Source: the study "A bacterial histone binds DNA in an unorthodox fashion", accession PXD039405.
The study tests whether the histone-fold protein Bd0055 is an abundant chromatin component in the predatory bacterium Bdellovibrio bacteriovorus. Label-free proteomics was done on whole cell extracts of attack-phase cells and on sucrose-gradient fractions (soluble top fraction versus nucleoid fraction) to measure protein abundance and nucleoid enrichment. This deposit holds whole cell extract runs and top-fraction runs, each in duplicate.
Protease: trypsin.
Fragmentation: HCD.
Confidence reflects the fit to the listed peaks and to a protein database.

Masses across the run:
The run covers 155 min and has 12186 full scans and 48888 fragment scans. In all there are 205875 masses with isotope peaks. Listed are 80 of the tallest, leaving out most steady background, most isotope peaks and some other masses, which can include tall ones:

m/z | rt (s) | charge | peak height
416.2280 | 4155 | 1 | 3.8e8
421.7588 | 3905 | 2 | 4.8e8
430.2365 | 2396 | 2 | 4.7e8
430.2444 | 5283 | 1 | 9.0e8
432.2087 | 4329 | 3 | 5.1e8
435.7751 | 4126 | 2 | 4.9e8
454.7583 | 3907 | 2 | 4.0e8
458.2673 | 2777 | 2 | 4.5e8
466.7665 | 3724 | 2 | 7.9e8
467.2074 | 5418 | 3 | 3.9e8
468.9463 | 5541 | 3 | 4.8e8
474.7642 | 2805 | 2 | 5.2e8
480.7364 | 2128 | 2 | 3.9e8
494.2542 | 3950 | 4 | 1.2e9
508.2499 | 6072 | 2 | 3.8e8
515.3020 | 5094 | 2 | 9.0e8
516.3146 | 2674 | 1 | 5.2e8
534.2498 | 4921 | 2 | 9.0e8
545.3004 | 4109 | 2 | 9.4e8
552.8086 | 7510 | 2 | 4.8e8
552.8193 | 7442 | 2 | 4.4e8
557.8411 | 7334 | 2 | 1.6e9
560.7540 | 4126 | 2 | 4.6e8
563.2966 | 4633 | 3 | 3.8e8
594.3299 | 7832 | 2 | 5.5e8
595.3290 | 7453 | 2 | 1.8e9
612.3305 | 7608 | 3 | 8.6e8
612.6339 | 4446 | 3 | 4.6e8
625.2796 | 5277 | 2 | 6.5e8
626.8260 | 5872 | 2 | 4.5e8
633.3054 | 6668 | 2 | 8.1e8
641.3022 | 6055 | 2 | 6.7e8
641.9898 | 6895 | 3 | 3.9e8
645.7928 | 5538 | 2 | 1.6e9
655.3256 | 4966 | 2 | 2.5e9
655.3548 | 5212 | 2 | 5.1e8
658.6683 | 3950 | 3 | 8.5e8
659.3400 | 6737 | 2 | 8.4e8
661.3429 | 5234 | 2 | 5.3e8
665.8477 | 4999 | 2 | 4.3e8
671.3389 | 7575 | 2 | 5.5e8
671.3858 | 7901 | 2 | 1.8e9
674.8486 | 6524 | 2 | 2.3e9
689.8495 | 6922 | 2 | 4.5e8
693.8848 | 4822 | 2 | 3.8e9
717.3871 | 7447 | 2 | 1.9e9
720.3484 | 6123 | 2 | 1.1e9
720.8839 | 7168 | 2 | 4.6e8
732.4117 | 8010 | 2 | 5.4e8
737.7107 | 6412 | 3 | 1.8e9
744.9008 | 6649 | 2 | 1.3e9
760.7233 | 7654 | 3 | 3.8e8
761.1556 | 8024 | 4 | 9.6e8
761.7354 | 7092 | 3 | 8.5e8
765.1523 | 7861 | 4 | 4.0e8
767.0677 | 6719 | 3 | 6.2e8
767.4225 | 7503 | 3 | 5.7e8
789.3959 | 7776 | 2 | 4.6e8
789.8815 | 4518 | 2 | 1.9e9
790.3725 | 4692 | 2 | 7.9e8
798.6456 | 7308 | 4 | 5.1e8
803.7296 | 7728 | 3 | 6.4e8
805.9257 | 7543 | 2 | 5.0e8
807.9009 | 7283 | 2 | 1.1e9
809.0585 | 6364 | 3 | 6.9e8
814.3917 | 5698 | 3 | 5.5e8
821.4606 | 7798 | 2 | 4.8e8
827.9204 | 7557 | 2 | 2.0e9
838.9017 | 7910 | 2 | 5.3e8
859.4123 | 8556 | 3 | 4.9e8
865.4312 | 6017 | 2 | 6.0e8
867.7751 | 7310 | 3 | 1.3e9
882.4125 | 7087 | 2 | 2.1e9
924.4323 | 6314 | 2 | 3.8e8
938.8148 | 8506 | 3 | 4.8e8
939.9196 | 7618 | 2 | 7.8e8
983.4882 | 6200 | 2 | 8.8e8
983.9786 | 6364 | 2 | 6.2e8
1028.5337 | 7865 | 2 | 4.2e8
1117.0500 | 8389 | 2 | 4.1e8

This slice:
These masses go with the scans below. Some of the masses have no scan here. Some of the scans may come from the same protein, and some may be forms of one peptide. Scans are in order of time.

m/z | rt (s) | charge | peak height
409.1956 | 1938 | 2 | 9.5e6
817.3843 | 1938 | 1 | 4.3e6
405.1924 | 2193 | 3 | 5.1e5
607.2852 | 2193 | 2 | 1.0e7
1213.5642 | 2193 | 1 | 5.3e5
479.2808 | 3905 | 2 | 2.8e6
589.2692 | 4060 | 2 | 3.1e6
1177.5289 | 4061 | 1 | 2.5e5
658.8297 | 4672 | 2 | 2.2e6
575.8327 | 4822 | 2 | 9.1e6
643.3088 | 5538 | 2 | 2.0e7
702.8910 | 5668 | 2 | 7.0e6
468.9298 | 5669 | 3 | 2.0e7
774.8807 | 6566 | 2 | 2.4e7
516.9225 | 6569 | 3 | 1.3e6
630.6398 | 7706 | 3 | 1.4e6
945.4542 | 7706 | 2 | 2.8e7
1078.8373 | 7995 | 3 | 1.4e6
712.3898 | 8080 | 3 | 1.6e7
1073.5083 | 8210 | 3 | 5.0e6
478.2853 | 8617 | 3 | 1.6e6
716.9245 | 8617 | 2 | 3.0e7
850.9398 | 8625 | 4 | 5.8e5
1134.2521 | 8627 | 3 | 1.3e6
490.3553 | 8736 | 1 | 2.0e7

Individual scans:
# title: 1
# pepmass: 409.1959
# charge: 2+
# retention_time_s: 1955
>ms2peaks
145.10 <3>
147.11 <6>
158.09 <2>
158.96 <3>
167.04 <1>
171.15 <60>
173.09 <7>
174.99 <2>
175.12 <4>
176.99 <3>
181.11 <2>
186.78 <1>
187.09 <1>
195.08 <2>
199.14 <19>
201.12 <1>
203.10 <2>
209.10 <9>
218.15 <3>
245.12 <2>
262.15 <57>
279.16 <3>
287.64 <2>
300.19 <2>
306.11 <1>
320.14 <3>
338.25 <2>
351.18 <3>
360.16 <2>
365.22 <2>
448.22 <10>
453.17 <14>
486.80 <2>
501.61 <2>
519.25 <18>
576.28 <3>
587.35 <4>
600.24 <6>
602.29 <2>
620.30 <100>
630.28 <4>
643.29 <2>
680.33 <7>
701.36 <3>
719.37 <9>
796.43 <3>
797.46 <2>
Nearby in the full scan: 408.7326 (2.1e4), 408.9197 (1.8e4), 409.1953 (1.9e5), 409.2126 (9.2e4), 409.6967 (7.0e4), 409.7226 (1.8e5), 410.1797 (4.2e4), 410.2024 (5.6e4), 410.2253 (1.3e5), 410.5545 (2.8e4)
Identified fragments: 147.11 [y1], 218.15 [y2], 365.22 [y3], 680.33 [y6], 209.10 [b2], 453.17 [b4], 600.24 [b5], 201.12 [y2-NH3], 320.14 [b3-H2O], 181.11 [a2]
Leading candidate: HAEDFAK
Confidence: good
Further peaks fit a co-eluting peptide: VVTAADSR, charge 2, m/z 409.72; its peaks: 175.12 [y1], 199.14 [b2], 262.15 [y2], 448.22 [y4], 519.25 [y5], 620.30 [y6], 719.37 [y7]

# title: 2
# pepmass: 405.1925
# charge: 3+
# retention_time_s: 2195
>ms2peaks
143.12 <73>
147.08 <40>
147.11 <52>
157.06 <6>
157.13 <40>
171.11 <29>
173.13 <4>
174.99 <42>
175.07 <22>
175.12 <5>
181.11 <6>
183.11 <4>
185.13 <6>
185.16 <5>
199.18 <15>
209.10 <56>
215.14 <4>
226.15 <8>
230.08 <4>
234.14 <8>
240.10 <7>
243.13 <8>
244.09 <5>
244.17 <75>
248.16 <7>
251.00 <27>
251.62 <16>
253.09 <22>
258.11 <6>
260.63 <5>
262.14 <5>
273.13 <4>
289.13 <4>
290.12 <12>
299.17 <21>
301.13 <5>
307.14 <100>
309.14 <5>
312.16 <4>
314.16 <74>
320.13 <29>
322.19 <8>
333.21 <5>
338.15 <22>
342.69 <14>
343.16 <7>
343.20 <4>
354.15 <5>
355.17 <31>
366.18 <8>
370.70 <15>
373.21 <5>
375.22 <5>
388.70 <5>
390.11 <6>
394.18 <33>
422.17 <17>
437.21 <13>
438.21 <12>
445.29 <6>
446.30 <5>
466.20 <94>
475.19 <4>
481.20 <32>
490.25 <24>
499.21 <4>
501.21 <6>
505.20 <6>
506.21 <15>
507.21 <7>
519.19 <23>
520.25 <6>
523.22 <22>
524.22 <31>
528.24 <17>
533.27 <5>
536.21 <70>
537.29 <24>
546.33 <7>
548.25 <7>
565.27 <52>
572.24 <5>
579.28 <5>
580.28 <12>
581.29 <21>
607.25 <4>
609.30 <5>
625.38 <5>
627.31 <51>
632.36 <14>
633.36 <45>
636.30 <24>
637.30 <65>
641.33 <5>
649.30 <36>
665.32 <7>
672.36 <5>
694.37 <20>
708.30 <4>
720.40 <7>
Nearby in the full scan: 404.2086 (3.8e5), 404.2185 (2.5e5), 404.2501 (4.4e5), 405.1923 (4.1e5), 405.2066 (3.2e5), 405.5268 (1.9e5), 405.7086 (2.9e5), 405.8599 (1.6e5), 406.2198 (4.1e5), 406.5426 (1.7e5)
Identified fragments: 147.11 [y1], 307.14 [y2], 422.17 [y3], 536.21 [y4], 649.30 [y5], 209.10 [b2], 338.15 [b3], 466.20 [b4], 565.27 [b5], 289.13 [y2-H2O], 290.12 [y2-NH3], 519.19 [y4-NH3], 320.13 [b3-H2O], 548.25 [b5-NH3], 181.11 [a2], 438.21 [a4], 343.16 [internal LND], 390.11 [internal NDC(cam)]
Leading candidate: HAEQVLNDC(cam)K
Confidence: firm

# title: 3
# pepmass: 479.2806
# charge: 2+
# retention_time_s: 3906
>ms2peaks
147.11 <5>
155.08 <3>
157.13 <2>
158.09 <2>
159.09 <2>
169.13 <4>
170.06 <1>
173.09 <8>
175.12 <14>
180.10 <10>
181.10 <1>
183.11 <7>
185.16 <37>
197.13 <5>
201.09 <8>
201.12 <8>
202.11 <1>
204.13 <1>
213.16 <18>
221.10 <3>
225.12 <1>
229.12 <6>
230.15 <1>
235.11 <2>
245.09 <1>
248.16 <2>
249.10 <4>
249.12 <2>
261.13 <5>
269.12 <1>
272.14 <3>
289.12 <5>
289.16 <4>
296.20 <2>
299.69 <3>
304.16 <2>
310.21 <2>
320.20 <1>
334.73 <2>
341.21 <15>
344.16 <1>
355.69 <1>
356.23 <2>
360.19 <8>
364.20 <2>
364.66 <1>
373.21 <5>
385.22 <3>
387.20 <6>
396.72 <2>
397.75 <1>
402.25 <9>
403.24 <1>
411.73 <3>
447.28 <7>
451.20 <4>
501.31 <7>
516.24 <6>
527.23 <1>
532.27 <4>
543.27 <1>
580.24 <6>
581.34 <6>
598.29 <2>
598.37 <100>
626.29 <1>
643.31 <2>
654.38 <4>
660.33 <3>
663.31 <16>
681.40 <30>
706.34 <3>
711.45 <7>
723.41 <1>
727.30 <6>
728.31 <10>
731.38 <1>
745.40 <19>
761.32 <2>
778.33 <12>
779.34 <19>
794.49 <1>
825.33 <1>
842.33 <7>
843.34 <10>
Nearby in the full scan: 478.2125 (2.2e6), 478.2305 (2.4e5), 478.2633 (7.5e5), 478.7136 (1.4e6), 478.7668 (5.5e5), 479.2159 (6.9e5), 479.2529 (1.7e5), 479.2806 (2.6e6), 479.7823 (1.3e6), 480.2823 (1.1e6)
Identified fragments: 175.12 [y1], 289.16 [y2], 402.25 [y3], 501.31 [y4], 598.37 [y5], 299.69 [y5²⁺], 745.40 [y6], 373.21 [y6²⁺], 213.16 [b2], 360.19 [b3], 158.09 [y1-NH3], 272.14 [y2-NH3], 385.22 [y3-NH3], 581.34 [y5-NH3], 681.40 [y6-CH4SO], 341.21 [y6-CH4SO²⁺], 794.49 [y7-CH4SO], 296.20 [b3-CH4SO], 185.16 [a2], 447.28 [precursor-CH4SO²⁺], 169.13 [internal PV-CO], 197.13 [internal PV], 245.09 [internal M(ox)P], 261.13 [internal IM(ox)], 310.21 [internal PVL], 344.16 [internal M(ox)PV]
Leading candidate: VIM(ox)PVLNR
Confidence: firm

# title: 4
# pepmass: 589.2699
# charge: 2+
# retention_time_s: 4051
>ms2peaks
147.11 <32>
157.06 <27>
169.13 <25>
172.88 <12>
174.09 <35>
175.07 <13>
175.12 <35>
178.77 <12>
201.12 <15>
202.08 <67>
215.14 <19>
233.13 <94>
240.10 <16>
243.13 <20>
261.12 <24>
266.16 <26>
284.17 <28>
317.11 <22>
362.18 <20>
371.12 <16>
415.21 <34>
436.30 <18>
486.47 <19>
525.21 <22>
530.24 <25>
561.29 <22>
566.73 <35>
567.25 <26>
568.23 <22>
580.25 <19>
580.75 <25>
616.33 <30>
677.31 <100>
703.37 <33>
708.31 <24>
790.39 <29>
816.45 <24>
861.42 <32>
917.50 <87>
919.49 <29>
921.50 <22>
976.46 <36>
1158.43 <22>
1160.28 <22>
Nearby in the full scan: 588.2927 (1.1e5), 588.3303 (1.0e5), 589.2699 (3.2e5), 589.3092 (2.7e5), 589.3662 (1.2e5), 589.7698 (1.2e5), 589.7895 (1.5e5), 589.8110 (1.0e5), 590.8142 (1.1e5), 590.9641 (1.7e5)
Identified fragments: 147.11 [y1], 284.17 [y2], 415.21 [y3], 530.24 [y4], 677.31 [y5], 790.39 [y6], 861.42 [y7], 976.46 [y8], 202.08 [b2], 317.11 [b3], 266.16 [y2-H2O], 371.12 [b4-NH3], 174.09 [a2], 580.25 [precursor-H2O²⁺], 580.75 [precursor-NH3²⁺]
Leading candidate: NSDALFDMHK
Confidence: firm

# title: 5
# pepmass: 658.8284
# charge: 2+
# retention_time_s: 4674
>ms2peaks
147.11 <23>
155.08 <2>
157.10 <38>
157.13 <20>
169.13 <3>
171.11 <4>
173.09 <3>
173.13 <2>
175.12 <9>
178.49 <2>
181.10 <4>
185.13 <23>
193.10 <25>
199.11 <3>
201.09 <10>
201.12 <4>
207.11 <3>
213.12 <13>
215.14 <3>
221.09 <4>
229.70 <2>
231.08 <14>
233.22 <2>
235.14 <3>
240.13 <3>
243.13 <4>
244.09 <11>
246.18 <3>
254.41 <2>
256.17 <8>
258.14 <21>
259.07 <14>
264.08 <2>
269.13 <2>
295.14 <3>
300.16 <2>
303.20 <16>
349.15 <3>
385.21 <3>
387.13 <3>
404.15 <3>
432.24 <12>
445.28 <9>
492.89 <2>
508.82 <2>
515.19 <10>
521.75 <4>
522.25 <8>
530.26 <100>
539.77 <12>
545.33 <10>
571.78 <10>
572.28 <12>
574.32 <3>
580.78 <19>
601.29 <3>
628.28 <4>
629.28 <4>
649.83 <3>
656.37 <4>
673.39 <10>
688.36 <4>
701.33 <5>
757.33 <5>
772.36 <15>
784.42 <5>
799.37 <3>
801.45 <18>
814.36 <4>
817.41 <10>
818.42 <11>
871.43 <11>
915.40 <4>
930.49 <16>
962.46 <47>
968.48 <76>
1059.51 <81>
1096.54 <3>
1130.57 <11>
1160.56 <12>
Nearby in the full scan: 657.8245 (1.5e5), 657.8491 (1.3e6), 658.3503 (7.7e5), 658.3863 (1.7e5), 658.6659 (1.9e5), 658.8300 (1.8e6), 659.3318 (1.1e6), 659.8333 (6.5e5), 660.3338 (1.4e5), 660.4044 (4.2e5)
Identified fragments: 147.11 [y1], 246.18 [y2], 303.20 [y3], 432.24 [y4], 545.33 [y5], 673.39 [y6], 962.46 [y8], 1059.51 [y9], 530.26 [y9²⁺], 1160.56 [y10], 580.78 [y10²⁺], 157.10 [b2], 258.14 [b3], 784.42 [y7-H2O], 521.75 [y9-NH3²⁺], 571.78 [y10-H2O²⁺], 240.13 [b3-H2O], 171.11 [internal TP-CO], 173.13 [internal VT-CO], 181.10 [internal TP-H2O], 199.11 [internal TP], 201.12 [internal VT], 215.14 [internal LE-CO], 243.13 [internal LE], 300.16 [internal LEG], 387.13 [internal PC(cam)Q(deam)], 515.19 [internal PC(cam)Q(deam)Q], 628.28 [internal PC(cam)Q(deam)QL], 572.28 [y10-H2O²⁺ M+1]
Leading candidate: GVTPC(cam)Q(deam)QLEGVK
Confidence: good

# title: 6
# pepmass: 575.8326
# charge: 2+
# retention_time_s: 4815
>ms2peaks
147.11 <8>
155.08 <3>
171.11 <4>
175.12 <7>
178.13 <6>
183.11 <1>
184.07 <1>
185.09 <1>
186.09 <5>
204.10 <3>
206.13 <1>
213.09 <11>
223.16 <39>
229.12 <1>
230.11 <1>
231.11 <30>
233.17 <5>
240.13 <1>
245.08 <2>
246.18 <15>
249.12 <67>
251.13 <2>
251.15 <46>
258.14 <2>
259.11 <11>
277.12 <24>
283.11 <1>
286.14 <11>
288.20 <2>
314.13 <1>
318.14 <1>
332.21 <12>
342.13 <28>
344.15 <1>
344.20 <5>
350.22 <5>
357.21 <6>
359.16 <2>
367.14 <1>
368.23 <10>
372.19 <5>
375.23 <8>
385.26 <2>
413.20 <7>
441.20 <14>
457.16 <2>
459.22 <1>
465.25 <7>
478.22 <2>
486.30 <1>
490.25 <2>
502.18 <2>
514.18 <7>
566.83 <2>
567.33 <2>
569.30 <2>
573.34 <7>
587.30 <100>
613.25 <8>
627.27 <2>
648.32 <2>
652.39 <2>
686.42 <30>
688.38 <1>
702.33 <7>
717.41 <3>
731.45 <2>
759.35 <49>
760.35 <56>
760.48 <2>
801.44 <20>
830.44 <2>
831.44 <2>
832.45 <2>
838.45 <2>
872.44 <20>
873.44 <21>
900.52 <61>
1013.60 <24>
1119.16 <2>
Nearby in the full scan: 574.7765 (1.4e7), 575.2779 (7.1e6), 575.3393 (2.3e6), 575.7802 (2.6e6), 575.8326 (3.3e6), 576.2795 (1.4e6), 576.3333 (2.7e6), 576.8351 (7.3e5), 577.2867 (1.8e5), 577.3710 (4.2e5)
Identified fragments: 175.12 [y1], 288.20 [y2], 385.26 [y3], 486.30 [y4], 573.34 [y5], 686.42 [y6], 801.44 [y7], 900.52 [y8], 1013.60 [y9], 251.15 [b2], 350.22 [b3], 465.25 [b4], 368.23 [y3-NH3], 332.21 [b3-H2O], 223.16 [a2], 566.83 [precursor-H2O²⁺], 286.14 [internal STP]
Leading candidate: HLVDLSTPLR
Confidence: firm
Further peaks fit a co-eluting peptide: EFIGDPDEVK, charge 2, m/z 574.78; its peaks: 147.11 [y1], 246.18 [y2], 277.12 [b2], 375.23 [y3], 490.25 [y4], 587.30 [y5], 702.33 [y6], 759.35 [y7], 872.44 [y8]

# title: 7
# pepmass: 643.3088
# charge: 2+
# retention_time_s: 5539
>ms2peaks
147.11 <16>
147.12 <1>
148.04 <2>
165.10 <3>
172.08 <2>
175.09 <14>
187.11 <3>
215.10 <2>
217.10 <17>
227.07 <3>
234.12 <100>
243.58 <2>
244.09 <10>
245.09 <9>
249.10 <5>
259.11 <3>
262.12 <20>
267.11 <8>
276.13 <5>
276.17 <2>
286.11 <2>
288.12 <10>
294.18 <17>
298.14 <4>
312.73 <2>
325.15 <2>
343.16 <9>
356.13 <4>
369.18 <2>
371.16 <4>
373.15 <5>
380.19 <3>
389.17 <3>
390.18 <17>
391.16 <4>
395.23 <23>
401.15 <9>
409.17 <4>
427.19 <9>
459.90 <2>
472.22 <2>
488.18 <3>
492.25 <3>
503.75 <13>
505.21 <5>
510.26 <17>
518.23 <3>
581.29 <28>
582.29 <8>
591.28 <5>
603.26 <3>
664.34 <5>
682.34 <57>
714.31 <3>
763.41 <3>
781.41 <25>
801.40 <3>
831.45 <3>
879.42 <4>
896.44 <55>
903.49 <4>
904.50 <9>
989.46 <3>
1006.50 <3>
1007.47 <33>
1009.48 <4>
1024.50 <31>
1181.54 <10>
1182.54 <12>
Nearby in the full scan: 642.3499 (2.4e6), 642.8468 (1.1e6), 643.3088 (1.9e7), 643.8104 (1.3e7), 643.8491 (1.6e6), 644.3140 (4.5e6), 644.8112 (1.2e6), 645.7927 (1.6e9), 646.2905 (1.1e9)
Identified fragments: 147.11 [y1], 294.18 [y2], 395.23 [y3], 510.26 [y4], 581.29 [y5], 682.34 [y6], 781.41 [y7], 896.44 [y8], 1024.50 [y9], 262.12 [b2], 390.18 [b3], 505.21 [b4], 276.17 [y2-H2O], 492.25 [y4-H2O], 664.34 [y6-H2O], 763.41 [y7-H2O], 1007.47 [y9-NH3], 503.75 [y9-H2O²⁺], 245.09 [b2-NH3], 373.15 [b3-NH3], 488.18 [b4-NH3], 234.12 [a2], 187.11 [internal DV-CO], 215.10 [internal DV], 244.09 [internal QD], 276.13 [internal FQ], 288.12 [internal TAD], 343.16 [internal QDV], 389.17 [internal TADT], 391.16 [internal FQD]
Leading candidate: NFQDVTADTFK
Confidence: firm

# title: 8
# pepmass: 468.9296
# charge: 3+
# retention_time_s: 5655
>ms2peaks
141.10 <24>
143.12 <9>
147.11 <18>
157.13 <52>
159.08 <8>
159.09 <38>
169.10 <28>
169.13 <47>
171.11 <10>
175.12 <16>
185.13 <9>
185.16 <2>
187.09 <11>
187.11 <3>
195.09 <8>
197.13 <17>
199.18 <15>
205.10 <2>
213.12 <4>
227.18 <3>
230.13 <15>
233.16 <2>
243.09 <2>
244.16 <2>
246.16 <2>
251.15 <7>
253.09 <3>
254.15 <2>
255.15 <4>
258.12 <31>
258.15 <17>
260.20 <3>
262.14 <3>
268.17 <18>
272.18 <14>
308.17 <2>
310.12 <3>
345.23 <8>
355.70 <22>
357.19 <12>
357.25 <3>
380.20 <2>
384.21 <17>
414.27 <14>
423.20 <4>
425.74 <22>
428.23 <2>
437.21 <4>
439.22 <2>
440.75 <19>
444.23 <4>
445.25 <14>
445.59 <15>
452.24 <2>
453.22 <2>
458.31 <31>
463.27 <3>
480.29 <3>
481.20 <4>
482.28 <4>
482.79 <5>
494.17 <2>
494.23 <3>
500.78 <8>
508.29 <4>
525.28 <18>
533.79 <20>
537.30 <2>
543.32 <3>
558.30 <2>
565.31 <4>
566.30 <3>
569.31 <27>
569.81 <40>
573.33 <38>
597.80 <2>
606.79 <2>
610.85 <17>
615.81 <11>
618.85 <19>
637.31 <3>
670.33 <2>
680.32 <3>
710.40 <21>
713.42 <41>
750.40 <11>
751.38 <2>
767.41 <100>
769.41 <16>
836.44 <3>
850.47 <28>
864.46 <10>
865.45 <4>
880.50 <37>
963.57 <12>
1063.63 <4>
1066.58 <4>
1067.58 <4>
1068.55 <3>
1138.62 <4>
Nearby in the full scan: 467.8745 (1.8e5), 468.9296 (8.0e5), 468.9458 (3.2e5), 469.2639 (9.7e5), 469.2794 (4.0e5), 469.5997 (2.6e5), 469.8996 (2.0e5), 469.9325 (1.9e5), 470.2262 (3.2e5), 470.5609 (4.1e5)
Identified fragments: 175.12 [y1], 246.16 [y2], 345.23 [y3], 458.31 [y4], 573.33 [y5], 710.40 [y6], 355.70 [y6²⁺], 767.41 [y7], 384.21 [y7²⁺], 880.50 [y8], 440.75 [y8²⁺], 1066.58 [y9], 533.79 [y9²⁺], 569.31 [y10²⁺], 618.85 [y11²⁺], 445.25 [y12³⁺], 169.10 [b2], 268.17 [b3], 525.28 [b5], 141.10 [a2], 143.12 [internal VA-CO], 169.13 [internal PV-CO], 171.11 [internal VA], 195.09 [internal GH], 197.13 [internal PV], 230.13 [internal AW-CO], 253.09 [internal HD], 258.12 [internal AW], 308.17 [internal IGH], 310.12 [internal GHD], 357.19 [internal VAW], 423.20 [internal IGHD], 159.09 [imm(W)], 445.59 [y12³⁺ M+1], 1067.58 [y9 M+1]
Leading candidate: APVAWIGHDLVAR
Confidence: firm
Further peaks fit a co-eluting peptide: AISAVIHGLEGPIK, charge 3, m/z 468.95; its peaks: 147.11 [y1], 185.13 [b2], 260.20 [y2], 357.25 [y3], 414.27 [y4], 543.32 [y5], 713.42 [y7], 850.47 [y8], 963.57 [y9]

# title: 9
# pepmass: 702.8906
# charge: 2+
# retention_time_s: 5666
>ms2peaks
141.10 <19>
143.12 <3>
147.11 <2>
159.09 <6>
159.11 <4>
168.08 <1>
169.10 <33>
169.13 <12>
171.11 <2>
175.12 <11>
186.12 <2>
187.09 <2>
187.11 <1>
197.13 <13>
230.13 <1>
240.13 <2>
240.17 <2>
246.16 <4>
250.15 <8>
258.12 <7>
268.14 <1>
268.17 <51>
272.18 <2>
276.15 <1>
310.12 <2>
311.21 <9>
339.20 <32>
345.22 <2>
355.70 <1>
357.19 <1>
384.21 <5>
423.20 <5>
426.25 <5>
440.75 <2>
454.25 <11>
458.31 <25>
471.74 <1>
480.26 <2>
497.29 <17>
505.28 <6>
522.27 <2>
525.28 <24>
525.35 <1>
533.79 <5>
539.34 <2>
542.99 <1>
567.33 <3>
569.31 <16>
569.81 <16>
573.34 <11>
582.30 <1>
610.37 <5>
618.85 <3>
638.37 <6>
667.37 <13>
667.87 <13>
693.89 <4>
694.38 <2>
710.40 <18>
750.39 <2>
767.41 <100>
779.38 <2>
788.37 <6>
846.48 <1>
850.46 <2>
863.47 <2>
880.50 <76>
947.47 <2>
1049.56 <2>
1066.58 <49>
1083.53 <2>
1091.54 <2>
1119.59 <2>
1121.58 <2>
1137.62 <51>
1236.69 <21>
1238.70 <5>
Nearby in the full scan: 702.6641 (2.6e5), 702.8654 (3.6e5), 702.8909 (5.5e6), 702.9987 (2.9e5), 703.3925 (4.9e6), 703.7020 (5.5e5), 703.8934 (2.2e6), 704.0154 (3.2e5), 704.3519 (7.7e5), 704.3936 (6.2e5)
Same neutral mass as scan 8, at another charge and at about the same time. Shared peaks include scan 8's y7, y7²⁺, y8, y8²⁺, y9, y9²⁺, y10²⁺ and y11²⁺.
Identified fragments: 175.12 [y1], 246.16 [y2], 345.22 [y3], 458.31 [y4], 573.34 [y5], 710.40 [y6], 355.70 [y6²⁺], 767.41 [y7], 384.21 [y7²⁺], 880.50 [y8], 440.75 [y8²⁺], 1066.58 [y9], 533.79 [y9²⁺], 1137.62 [y10], 569.31 [y10²⁺], 1236.69 [y11], 618.85 [y11²⁺], 667.37 [y12²⁺], 169.10 [b2], 268.17 [b3], 339.20 [b4], 525.28 [b5], 638.37 [b6], 947.47 [b9], 750.39 [y7-NH3], 863.47 [y8-NH3], 1049.56 [y9-NH3], 250.15 [b3-H2O], 141.10 [a2], 240.17 [a3], 311.21 [a4], 497.29 [a5], 610.37 [a6], 693.89 [precursor-H2O²⁺], 694.38 [precursor-NH3²⁺], 143.12 [internal VA-CO], 169.13 [internal PV-CO], 171.11 [internal VA], 197.13 [internal PV], 230.13 [internal AW-CO], 258.12 [internal AW], 357.19 [internal VAW], 454.25 [internal PVAW], 567.33 [internal PVAWI], 159.09 [imm(W)], 569.81 [y10²⁺ M+1], 667.87 [y12²⁺ M+1]
Leading candidate: APVAWIGHDLVAR
Confidence: firm

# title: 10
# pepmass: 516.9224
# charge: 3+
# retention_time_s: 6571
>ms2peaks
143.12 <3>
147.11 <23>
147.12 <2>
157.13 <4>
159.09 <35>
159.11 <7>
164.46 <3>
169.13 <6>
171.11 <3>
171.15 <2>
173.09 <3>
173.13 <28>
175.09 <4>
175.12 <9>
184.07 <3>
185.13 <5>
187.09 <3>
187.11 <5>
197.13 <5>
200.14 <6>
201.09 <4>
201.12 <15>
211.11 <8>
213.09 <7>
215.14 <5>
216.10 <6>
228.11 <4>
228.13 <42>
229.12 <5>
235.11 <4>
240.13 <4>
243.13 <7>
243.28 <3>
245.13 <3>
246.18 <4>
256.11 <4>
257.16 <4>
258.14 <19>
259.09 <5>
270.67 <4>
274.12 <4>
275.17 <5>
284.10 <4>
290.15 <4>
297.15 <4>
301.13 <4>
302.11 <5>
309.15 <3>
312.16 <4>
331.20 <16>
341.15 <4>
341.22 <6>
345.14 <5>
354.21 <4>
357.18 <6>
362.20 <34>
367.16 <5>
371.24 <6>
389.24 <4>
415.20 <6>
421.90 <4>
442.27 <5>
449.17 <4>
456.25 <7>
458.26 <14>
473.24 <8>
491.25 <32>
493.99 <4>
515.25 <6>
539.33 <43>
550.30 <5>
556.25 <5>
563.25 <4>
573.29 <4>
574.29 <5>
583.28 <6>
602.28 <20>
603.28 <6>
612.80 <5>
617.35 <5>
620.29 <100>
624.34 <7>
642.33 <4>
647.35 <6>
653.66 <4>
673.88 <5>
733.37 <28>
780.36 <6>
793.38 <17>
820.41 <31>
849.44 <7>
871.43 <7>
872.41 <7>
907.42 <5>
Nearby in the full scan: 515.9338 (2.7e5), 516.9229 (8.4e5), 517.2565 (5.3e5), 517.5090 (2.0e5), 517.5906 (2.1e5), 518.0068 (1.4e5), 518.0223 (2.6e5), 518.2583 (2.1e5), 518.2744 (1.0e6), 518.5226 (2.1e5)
Identified fragments: 147.11 [y1], 275.17 [y2], 362.20 [y3], 491.25 [y4], 620.29 [y5], 733.37 [y6], 820.41 [y7], 228.13 [b2], 341.22 [b3], 456.25 [b4], 642.33 [b5], 257.16 [y2-H2O], 258.14 [y2-NH3], 173.09 [y3-NH3²⁺], 473.24 [y4-H2O], 602.28 [y5-H2O], 211.11 [b2-NH3], 200.14 [a2], 173.13 [internal SI-CO], 201.12 [internal SI], 215.14 [internal IE-CO], 216.10 [internal SQ], 229.12 [internal LD], 243.13 [internal IE], 256.11 [internal WS-H2O], 259.09 [internal EE], 274.12 [internal WS], 302.11 [internal DW], 345.14 [internal ESQ], 357.18 [internal QLD], 415.20 [internal LDW], 159.09 [imm(W)]
Leading candidate: VQLDWSSIEESQK
Confidence: firm

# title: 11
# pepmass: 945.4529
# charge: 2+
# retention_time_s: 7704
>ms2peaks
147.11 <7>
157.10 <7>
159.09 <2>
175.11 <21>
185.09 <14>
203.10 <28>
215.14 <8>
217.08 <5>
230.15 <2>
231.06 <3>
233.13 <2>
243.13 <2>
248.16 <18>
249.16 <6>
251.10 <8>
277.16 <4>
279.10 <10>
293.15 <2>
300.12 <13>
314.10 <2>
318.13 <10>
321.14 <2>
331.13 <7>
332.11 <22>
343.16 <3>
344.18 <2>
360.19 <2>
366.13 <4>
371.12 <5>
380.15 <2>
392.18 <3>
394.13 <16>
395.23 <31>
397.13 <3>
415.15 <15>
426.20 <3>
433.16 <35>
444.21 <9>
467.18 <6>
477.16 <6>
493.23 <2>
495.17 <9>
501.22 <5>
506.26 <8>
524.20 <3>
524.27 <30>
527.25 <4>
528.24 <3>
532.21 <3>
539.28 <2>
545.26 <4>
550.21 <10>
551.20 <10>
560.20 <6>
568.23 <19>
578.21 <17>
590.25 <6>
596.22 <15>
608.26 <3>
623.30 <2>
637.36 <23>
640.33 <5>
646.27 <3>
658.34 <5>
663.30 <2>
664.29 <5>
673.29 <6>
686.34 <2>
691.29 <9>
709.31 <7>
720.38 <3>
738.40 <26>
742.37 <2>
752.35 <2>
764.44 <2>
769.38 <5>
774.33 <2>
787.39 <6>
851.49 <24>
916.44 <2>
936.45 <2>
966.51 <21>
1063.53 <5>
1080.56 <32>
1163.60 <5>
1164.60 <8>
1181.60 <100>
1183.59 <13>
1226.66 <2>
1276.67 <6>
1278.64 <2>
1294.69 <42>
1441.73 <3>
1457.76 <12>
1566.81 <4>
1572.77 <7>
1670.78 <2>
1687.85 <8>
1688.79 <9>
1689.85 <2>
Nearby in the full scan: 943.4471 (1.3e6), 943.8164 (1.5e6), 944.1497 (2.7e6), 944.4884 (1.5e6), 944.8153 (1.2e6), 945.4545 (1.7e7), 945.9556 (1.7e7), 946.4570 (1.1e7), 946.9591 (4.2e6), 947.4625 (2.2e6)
Identified fragments: 147.11 [y1], 248.16 [y2], 395.23 [y3], 524.27 [y4], 637.36 [y5], 738.40 [y6], 851.49 [y7], 966.51 [y8], 1080.56 [y9], 1181.60 [y10], 1294.69 [y11], 1457.76 [y12], 1572.77 [y13], 203.10 [b2], 318.13 [b3], 433.16 [b4], 596.22 [b5], 709.31 [b6], 230.15 [y2-H2O], 506.26 [y4-H2O], 1063.53 [y9-NH3], 1163.60 [y10-H2O], 1276.67 [y11-H2O], 1670.78 [y14-NH3], 185.09 [b2-H2O], 300.12 [b3-H2O], 415.15 [b4-H2O], 578.21 [b5-H2O], 691.29 [b6-H2O], 175.11 [a2], 568.23 [a5], 936.45 [precursor-H2O²⁺], 215.14 [internal LT], 217.08 [internal TD], 231.06 [internal DD], 243.13 [internal LE], 249.16 [internal YL-CO], 251.10 [internal DY-CO], 277.16 [internal YL], 279.10 [internal DY], 314.10 [internal TDD-H2O], 331.13 [internal TND], 332.11 [internal TDD], 343.16 [internal NDL], 344.18 [internal TLE], 392.18 [internal DYL], 394.13 [internal DDY], 444.21 [internal LTND], 493.23 [internal DYLT], 495.17 [internal TDDY]
Leading candidate: TTDDYLTNDLTLEFTK
Confidence: firm

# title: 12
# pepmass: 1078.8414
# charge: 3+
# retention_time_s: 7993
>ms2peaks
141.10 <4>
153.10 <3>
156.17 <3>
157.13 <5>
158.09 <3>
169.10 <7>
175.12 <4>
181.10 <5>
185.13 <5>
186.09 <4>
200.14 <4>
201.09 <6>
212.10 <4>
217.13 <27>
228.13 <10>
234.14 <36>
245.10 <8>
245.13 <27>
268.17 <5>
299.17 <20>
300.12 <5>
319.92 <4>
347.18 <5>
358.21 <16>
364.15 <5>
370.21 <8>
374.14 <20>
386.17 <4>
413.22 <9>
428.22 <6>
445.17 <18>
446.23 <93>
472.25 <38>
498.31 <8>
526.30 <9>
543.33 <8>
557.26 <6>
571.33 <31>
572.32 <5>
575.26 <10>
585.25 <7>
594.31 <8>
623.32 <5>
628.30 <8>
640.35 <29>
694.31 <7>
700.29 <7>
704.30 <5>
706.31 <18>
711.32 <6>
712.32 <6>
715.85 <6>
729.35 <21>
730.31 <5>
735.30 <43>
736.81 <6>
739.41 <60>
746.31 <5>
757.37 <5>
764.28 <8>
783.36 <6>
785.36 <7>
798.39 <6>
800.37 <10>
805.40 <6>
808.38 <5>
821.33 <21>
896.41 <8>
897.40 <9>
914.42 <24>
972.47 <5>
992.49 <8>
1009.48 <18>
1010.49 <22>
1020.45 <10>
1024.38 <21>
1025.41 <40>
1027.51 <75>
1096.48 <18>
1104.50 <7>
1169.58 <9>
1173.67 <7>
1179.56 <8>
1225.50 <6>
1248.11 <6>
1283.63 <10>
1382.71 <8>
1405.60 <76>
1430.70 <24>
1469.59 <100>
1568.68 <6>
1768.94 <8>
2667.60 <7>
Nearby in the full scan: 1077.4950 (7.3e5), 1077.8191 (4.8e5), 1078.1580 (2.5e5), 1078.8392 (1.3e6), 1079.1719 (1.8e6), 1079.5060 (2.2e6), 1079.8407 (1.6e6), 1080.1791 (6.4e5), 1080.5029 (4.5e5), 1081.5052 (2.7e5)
Identified fragments: 234.14 [y2], 446.23 [y4], 575.26 [y5], 706.31 [y6], 821.33 [y7], 1025.41 [y9], 1096.48 [y10], 1225.50 [y11], 1469.59 [y13], 735.30 [y13²⁺], 1568.68 [y14], 1020.45 [y18²⁺], 1104.50 [y20²⁺], 185.13 [b2], 299.17 [b3], 370.21 [b4], 628.30 [b6], 729.35 [b7], 800.37 [b8], 914.42 [b9], 1027.51 [b10], 428.22 [y4-H2O], 557.26 [y5-H2O], 1405.60 [y13-CH4SO], 711.32 [b7-H2O], 712.32 [b7-NH3], 783.36 [b8-NH3], 896.41 [b9-H2O], 897.40 [b9-NH3], 1009.48 [b10-H2O], 1010.49 [b10-NH3], 157.13 [a2], 141.10 [internal PA-CO], 158.09 [internal NA-CO], 169.10 [internal PA], 186.09 [internal NA], 200.14 [internal LN-CO], 201.09 [internal AE], 217.13 [internal PF-CO], 228.13 [internal LN], 245.10 [internal PM(ox)], 245.13 [internal PF], 300.12 [internal PDS], 358.21 [internal PFI], 374.14 [internal PM(ox)E], 413.22 [internal PAPF], 445.17 [internal PM(ox)EA], 472.25 [internal PFIN], 526.30 [internal PAPFI], 571.33 [internal PFINV], 640.35 [internal PAPFIN]
Leading candidate: ALNAEETANIPAPFINVPM(ox)EAGFDMEPDSK
Confidence: firm

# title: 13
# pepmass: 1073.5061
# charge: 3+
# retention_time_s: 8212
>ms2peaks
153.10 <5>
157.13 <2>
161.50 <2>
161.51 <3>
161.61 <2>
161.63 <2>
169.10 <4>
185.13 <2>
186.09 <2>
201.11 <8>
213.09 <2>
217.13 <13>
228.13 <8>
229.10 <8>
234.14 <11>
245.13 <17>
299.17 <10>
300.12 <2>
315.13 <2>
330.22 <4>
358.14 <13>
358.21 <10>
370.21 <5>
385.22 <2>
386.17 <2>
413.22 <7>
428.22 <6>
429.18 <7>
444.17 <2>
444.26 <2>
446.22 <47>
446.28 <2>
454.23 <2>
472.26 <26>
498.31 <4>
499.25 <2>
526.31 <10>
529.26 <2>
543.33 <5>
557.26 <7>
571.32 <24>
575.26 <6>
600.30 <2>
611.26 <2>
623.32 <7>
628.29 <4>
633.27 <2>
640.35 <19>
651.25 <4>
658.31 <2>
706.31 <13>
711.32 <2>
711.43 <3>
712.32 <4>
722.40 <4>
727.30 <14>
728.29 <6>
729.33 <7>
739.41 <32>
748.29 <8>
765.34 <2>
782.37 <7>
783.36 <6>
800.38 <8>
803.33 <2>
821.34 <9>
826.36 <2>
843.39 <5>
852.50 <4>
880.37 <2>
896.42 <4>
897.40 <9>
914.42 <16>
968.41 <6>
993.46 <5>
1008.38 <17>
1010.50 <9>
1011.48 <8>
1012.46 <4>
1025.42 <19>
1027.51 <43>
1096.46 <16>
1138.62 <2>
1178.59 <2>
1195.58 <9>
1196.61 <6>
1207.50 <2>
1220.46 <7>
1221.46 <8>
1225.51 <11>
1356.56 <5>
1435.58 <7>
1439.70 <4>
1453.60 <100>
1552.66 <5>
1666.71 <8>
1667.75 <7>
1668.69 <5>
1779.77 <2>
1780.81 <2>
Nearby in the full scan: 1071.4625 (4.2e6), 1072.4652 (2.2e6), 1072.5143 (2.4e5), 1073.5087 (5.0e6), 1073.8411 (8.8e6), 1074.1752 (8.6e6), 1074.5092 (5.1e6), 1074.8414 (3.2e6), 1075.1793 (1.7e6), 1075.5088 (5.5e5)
Against scan 12, this peptide measures about 16.01 Da lighter. Recurring here: that scan's y2, y4, y5, y6, y7, y9, y10 and y11. Moved by the same mass, divided by the ion's charge: that scan's y13 to 1453.60, y13²⁺ to 727.30, y14 to 1552.66, y18²⁺ to 1012.46.
Identified fragments: 234.14 [y2], 446.22 [y4], 575.26 [y5], 706.31 [y6], 821.34 [y7], 968.41 [y8], 1025.42 [y9], 1096.46 [y10], 1225.51 [y11], 1356.56 [y12], 1453.60 [y13], 727.30 [y13²⁺], 1552.66 [y14], 1666.71 [y15], 1779.77 [y16], 1012.46 [y18²⁺], 185.13 [b2], 299.17 [b3], 370.21 [b4], 499.25 [b5], 628.29 [b6], 729.33 [b7], 800.38 [b8], 914.42 [b9], 1027.51 [b10], 1195.58 [b12], 1439.70 [b14], 428.22 [y4-H2O], 557.26 [y5-H2O], 803.33 [y7-H2O], 1207.50 [y11-H2O], 1435.58 [y13-H2O], 611.26 [b6-NH3], 711.32 [b7-H2O], 712.32 [b7-NH3], 782.37 [b8-H2O], 783.36 [b8-NH3], 896.42 [b9-H2O], 897.40 [b9-NH3], 157.13 [a2], 600.30 [a6], 169.10 [internal PA], 186.09 [internal NA], 201.11 [internal PM-CO], 213.09 [internal PD], 217.13 [internal PF-CO], 228.13 [internal LN], 229.10 [internal PM], 245.13 [internal PF], 300.12 [internal PDS], 315.13 [internal NAE], 358.14 [internal PME], 358.21 [internal PFI], 413.22 [internal PAPF], 444.17 [internal NAEE], 472.26 [internal PFIN], 571.32 [internal PFINV], 633.27 [internal PMEAGF], 640.35 [internal PAPFIN]
Leading candidate: ALNAEETANIPAPFINVPMEAGFDMEPDSK
Confidence: firm

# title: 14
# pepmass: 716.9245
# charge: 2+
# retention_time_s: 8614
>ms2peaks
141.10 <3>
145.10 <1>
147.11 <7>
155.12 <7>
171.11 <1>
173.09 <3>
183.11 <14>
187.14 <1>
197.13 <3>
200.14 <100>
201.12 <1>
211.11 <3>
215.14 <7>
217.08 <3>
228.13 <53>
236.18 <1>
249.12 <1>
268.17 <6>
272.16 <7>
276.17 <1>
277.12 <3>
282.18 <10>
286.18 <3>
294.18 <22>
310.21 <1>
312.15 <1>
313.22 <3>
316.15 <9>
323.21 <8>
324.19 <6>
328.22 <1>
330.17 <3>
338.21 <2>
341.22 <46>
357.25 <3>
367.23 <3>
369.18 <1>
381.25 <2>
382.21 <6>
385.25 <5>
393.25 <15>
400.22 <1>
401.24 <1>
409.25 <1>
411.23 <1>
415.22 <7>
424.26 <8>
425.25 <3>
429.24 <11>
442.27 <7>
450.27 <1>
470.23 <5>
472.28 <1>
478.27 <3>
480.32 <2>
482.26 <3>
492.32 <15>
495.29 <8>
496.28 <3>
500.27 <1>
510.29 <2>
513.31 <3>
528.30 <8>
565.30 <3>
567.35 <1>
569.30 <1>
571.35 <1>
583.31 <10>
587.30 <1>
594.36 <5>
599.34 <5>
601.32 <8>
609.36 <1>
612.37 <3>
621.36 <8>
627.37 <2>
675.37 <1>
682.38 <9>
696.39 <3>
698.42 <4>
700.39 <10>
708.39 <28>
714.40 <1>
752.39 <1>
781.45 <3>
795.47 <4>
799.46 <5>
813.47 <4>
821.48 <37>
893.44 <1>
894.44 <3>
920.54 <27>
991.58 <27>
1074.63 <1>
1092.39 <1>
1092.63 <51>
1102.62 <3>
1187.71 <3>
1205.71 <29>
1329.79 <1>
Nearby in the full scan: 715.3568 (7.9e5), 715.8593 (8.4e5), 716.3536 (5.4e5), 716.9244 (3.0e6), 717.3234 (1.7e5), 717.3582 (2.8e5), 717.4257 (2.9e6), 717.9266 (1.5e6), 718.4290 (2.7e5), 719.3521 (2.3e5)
Identified fragments: 147.11 [y1], 294.18 [y2], 393.25 [y3], 492.32 [y4], 621.36 [y5], 708.39 [y6], 821.48 [y7], 920.54 [y8], 991.58 [y9], 1092.63 [y10], 1205.71 [y11], 228.13 [b2], 341.22 [b3], 442.27 [b4], 513.31 [b5], 612.37 [b6], 276.17 [y2-H2O], 1074.63 [y10-H2O], 1187.71 [y11-H2O], 211.11 [b2-NH3], 323.21 [b3-H2O], 324.19 [b3-NH3], 424.26 [b4-H2O], 495.29 [b5-H2O], 594.36 [b6-H2O], 795.47 [b8-NH3], 200.14 [a2], 313.22 [a3], 145.10 [internal TA-CO], 171.11 [internal AV], 173.09 [internal TA], 183.11 [internal LS-H2O], 187.14 [internal LT-CO], 197.13 [internal LT-H2O], 201.12 [internal LS], 215.14 [internal LT], 217.08 [internal SE], 268.17 [internal LTA-H2O], 272.16 [internal TAV], 286.18 [internal LTA], 310.21 [internal LLT-H2O], 312.15 [internal LSE-H2O], 316.15 [internal SEV], 328.22 [internal LLT], 330.17 [internal LSE], 385.25 [internal LTAV], 415.22 [internal SEVV], 429.24 [internal VLSE]
Leading candidate: NLLTAVLSEVVFK
Confidence: good
Runners-up: NLITAVLSEVVFK - speculative
The sequence fits with Ile and with Leu.

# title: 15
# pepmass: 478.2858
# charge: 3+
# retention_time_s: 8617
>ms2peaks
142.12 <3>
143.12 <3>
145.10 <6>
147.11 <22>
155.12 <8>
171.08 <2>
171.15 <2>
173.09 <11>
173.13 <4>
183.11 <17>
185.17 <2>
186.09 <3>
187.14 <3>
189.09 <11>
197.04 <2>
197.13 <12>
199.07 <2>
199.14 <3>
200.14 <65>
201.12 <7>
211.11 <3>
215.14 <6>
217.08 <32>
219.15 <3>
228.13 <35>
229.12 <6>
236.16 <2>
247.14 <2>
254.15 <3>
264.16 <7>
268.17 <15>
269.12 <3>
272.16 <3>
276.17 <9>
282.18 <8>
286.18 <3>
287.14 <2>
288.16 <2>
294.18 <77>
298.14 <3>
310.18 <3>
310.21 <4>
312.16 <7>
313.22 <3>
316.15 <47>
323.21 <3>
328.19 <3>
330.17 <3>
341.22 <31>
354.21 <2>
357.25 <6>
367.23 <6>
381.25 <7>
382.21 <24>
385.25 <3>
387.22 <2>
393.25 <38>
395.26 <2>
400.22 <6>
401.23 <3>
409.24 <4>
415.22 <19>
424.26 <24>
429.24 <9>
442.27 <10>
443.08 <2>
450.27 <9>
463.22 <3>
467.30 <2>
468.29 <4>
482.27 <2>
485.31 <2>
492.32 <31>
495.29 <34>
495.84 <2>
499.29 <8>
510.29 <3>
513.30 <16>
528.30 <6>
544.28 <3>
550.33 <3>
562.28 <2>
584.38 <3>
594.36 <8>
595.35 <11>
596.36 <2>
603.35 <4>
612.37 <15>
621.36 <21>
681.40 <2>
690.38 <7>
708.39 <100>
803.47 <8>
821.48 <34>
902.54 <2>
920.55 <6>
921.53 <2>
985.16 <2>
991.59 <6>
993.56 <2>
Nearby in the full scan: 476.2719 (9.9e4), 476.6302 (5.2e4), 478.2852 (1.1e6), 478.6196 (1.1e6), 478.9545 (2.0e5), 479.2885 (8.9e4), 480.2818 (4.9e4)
Same neutral mass as scan 14, at another charge and at about the same time. Shared peaks include that scan's y2, y3, y4, y5, y6, y7, y8 and y9.
Identified fragments: 147.11 [y1], 294.18 [y2], 393.25 [y3], 197.13 [y3²⁺], 492.32 [y4], 621.36 [y5], 708.39 [y6], 821.48 [y7], 920.55 [y8], 991.59 [y9], 228.13 [b2], 341.22 [b3], 442.27 [b4], 513.30 [b5], 612.37 [b6], 276.17 [y2-H2O], 690.38 [y6-H2O], 803.47 [y7-H2O], 902.54 [y8-H2O], 211.11 [b2-NH3], 323.21 [b3-H2O], 424.26 [b4-H2O], 495.29 [b5-H2O], 594.36 [b6-H2O], 595.35 [b6-NH3], 200.14 [a2], 313.22 [a3], 485.31 [a5], 584.38 [a6], 145.10 [internal TA-CO], 171.15 [internal VV-CO], 173.09 [internal TA], 173.13 [internal LS-CO], 183.11 [internal LS-H2O], 187.14 [internal LT-CO], 189.09 [internal SE-CO], 199.07 [internal SE-H2O], 199.14 [internal VV], 201.12 [internal LS], 215.14 [internal LT], 217.08 [internal SE], 219.15 [internal VF-CO], 229.12 [internal EV], 247.14 [internal VF], 254.15 [internal TAV-H2O], 268.17 [internal LTA-H2O], 272.16 [internal TAV], 286.18 [internal LTA], 298.14 [internal SEV-H2O], 310.18 [internal EVV-H2O], 312.16 [internal LSE-H2O], 316.15 [internal SEV], 328.19 [internal EVV], 330.17 [internal LSE], 385.25 [internal LTAV], 415.22 [internal SEVV], 429.24 [internal VLSE]
Leading candidate: NLLTAVLSEVVFK
Confidence: good
Runners-up: NLITAVLSEVVFK - speculative
The sequence fits with Ile and with Leu.

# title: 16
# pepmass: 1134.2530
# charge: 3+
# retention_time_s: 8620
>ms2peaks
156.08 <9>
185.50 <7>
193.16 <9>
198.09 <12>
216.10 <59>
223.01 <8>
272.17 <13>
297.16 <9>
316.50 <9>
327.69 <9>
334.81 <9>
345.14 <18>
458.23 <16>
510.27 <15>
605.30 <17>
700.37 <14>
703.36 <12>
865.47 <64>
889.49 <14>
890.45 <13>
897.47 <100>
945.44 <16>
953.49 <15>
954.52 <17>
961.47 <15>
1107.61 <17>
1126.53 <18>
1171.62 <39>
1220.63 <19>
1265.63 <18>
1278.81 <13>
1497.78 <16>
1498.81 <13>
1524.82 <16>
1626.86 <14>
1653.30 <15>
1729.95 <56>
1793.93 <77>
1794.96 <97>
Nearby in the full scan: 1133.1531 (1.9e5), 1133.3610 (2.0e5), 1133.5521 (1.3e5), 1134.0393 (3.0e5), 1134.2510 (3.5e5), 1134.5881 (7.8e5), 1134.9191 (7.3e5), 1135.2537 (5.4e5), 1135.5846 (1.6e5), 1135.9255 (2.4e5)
Identified fragments: 272.17 [y2], 703.36 [y7], 953.49 [y9], 1171.62 [y11], 1497.78 [y14], 1793.93 [y18], 897.47 [y18²⁺], 1220.63 [y23²⁺], 216.10 [b2], 345.14 [b3], 458.23 [b4], 605.30 [b5], 961.47 [b8], 889.49 [y9-CH4SO], 1729.95 [y18-CH4SO], 865.47 [y18-CH4SO²⁺], 198.09 [b2-H2O], 700.37 [b6-H2O], 297.16 [internal PAGA], 510.27 [internal PAGANV]
Leading candidate: NTELFLNELEQYIPAGANVLFAHLM(ox)AGGVPR
Confidence: good

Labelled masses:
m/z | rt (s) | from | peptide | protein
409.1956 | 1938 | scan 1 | HAEDFAK | Uncharacterized protein (Q6MKK2)
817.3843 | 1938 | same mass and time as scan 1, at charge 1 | HAEDFAK | Uncharacterized protein (Q6MKK2)
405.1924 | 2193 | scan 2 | HAEQVLNDC(cam)K | Uncharacterized protein (Q6MKK2)
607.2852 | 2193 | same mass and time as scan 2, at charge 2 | HAEQVLNDC(cam)K | Uncharacterized protein (Q6MKK2)
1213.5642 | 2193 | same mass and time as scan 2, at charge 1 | HAEQVLNDC(cam)K | Uncharacterized protein (Q6MKK2)
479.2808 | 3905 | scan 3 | VIM(ox)PVLNR | Uncharacterized protein (Q6MKK2)
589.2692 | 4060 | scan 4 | NSDALFDMHK | Uncharacterized protein (Q6MKK2)
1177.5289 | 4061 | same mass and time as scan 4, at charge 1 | NSDALFDMHK | Uncharacterized protein (Q6MKK2)
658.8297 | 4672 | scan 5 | GVTPC(cam)Q(deam)QLEGVK | Uncharacterized protein (Q6MKK2)
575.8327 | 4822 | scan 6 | HLVDLSTPLR | Uncharacterized protein (Q6MKK2)
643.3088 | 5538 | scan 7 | NFQDVTADTFK | Uncharacterized protein (Q6MKK2)
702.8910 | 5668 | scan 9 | APVAWIGHDLVAR | Uncharacterized protein (Q6MKK2)
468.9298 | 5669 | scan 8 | APVAWIGHDLVAR | Uncharacterized protein (Q6MKK2)
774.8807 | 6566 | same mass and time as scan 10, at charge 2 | VQLDWSSIEESQK | Uncharacterized protein (Q6MKK2)
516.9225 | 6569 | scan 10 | VQLDWSSIEESQK | Uncharacterized protein (Q6MKK2)
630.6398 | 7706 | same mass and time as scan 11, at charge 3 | TTDDYLTNDLTLEFTK | Uncharacterized protein (Q6MKK2)
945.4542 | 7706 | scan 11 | TTDDYLTNDLTLEFTK | Uncharacterized protein (Q6MKK2)
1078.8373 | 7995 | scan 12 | ALNAEETANIPAPFINVPM(ox)EAGFDMEPDSK | Uncharacterized protein (Q6MKK2)
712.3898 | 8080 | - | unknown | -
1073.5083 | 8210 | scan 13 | ALNAEETANIPAPFINVPMEAGFDMEPDSK | Uncharacterized protein (Q6MKK2)
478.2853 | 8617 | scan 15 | NLLTAVLSEVVFK | Uncharacterized protein (Q6MKK2)
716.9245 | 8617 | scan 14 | NLLTAVLSEVVFK | Uncharacterized protein (Q6MKK2)
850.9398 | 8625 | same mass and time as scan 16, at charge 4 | NTELFLNELEQYIPAGANVLFAHLM(ox)AGGVPR | Uncharacterized protein (Q6MKK2)
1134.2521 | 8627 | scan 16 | NTELFLNELEQYIPAGANVLFAHLM(ox)AGGVPR | Uncharacterized protein (Q6MKK2)
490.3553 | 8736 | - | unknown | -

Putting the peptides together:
- Scans 1, 2, 3, 4, 5, 6, 7, 8, 9, 10, 11, 12, 13, 14, 15 and 16: 13 peptides of Uncharacterized protein (Bd2386, Q6MKK2). These scans cover residues 64-105, 112-124, 133-163, 166-173, 200-220, 268-274, 318-327, 342-357, 376-385, 389-401 and 416-428 of its 430 residues.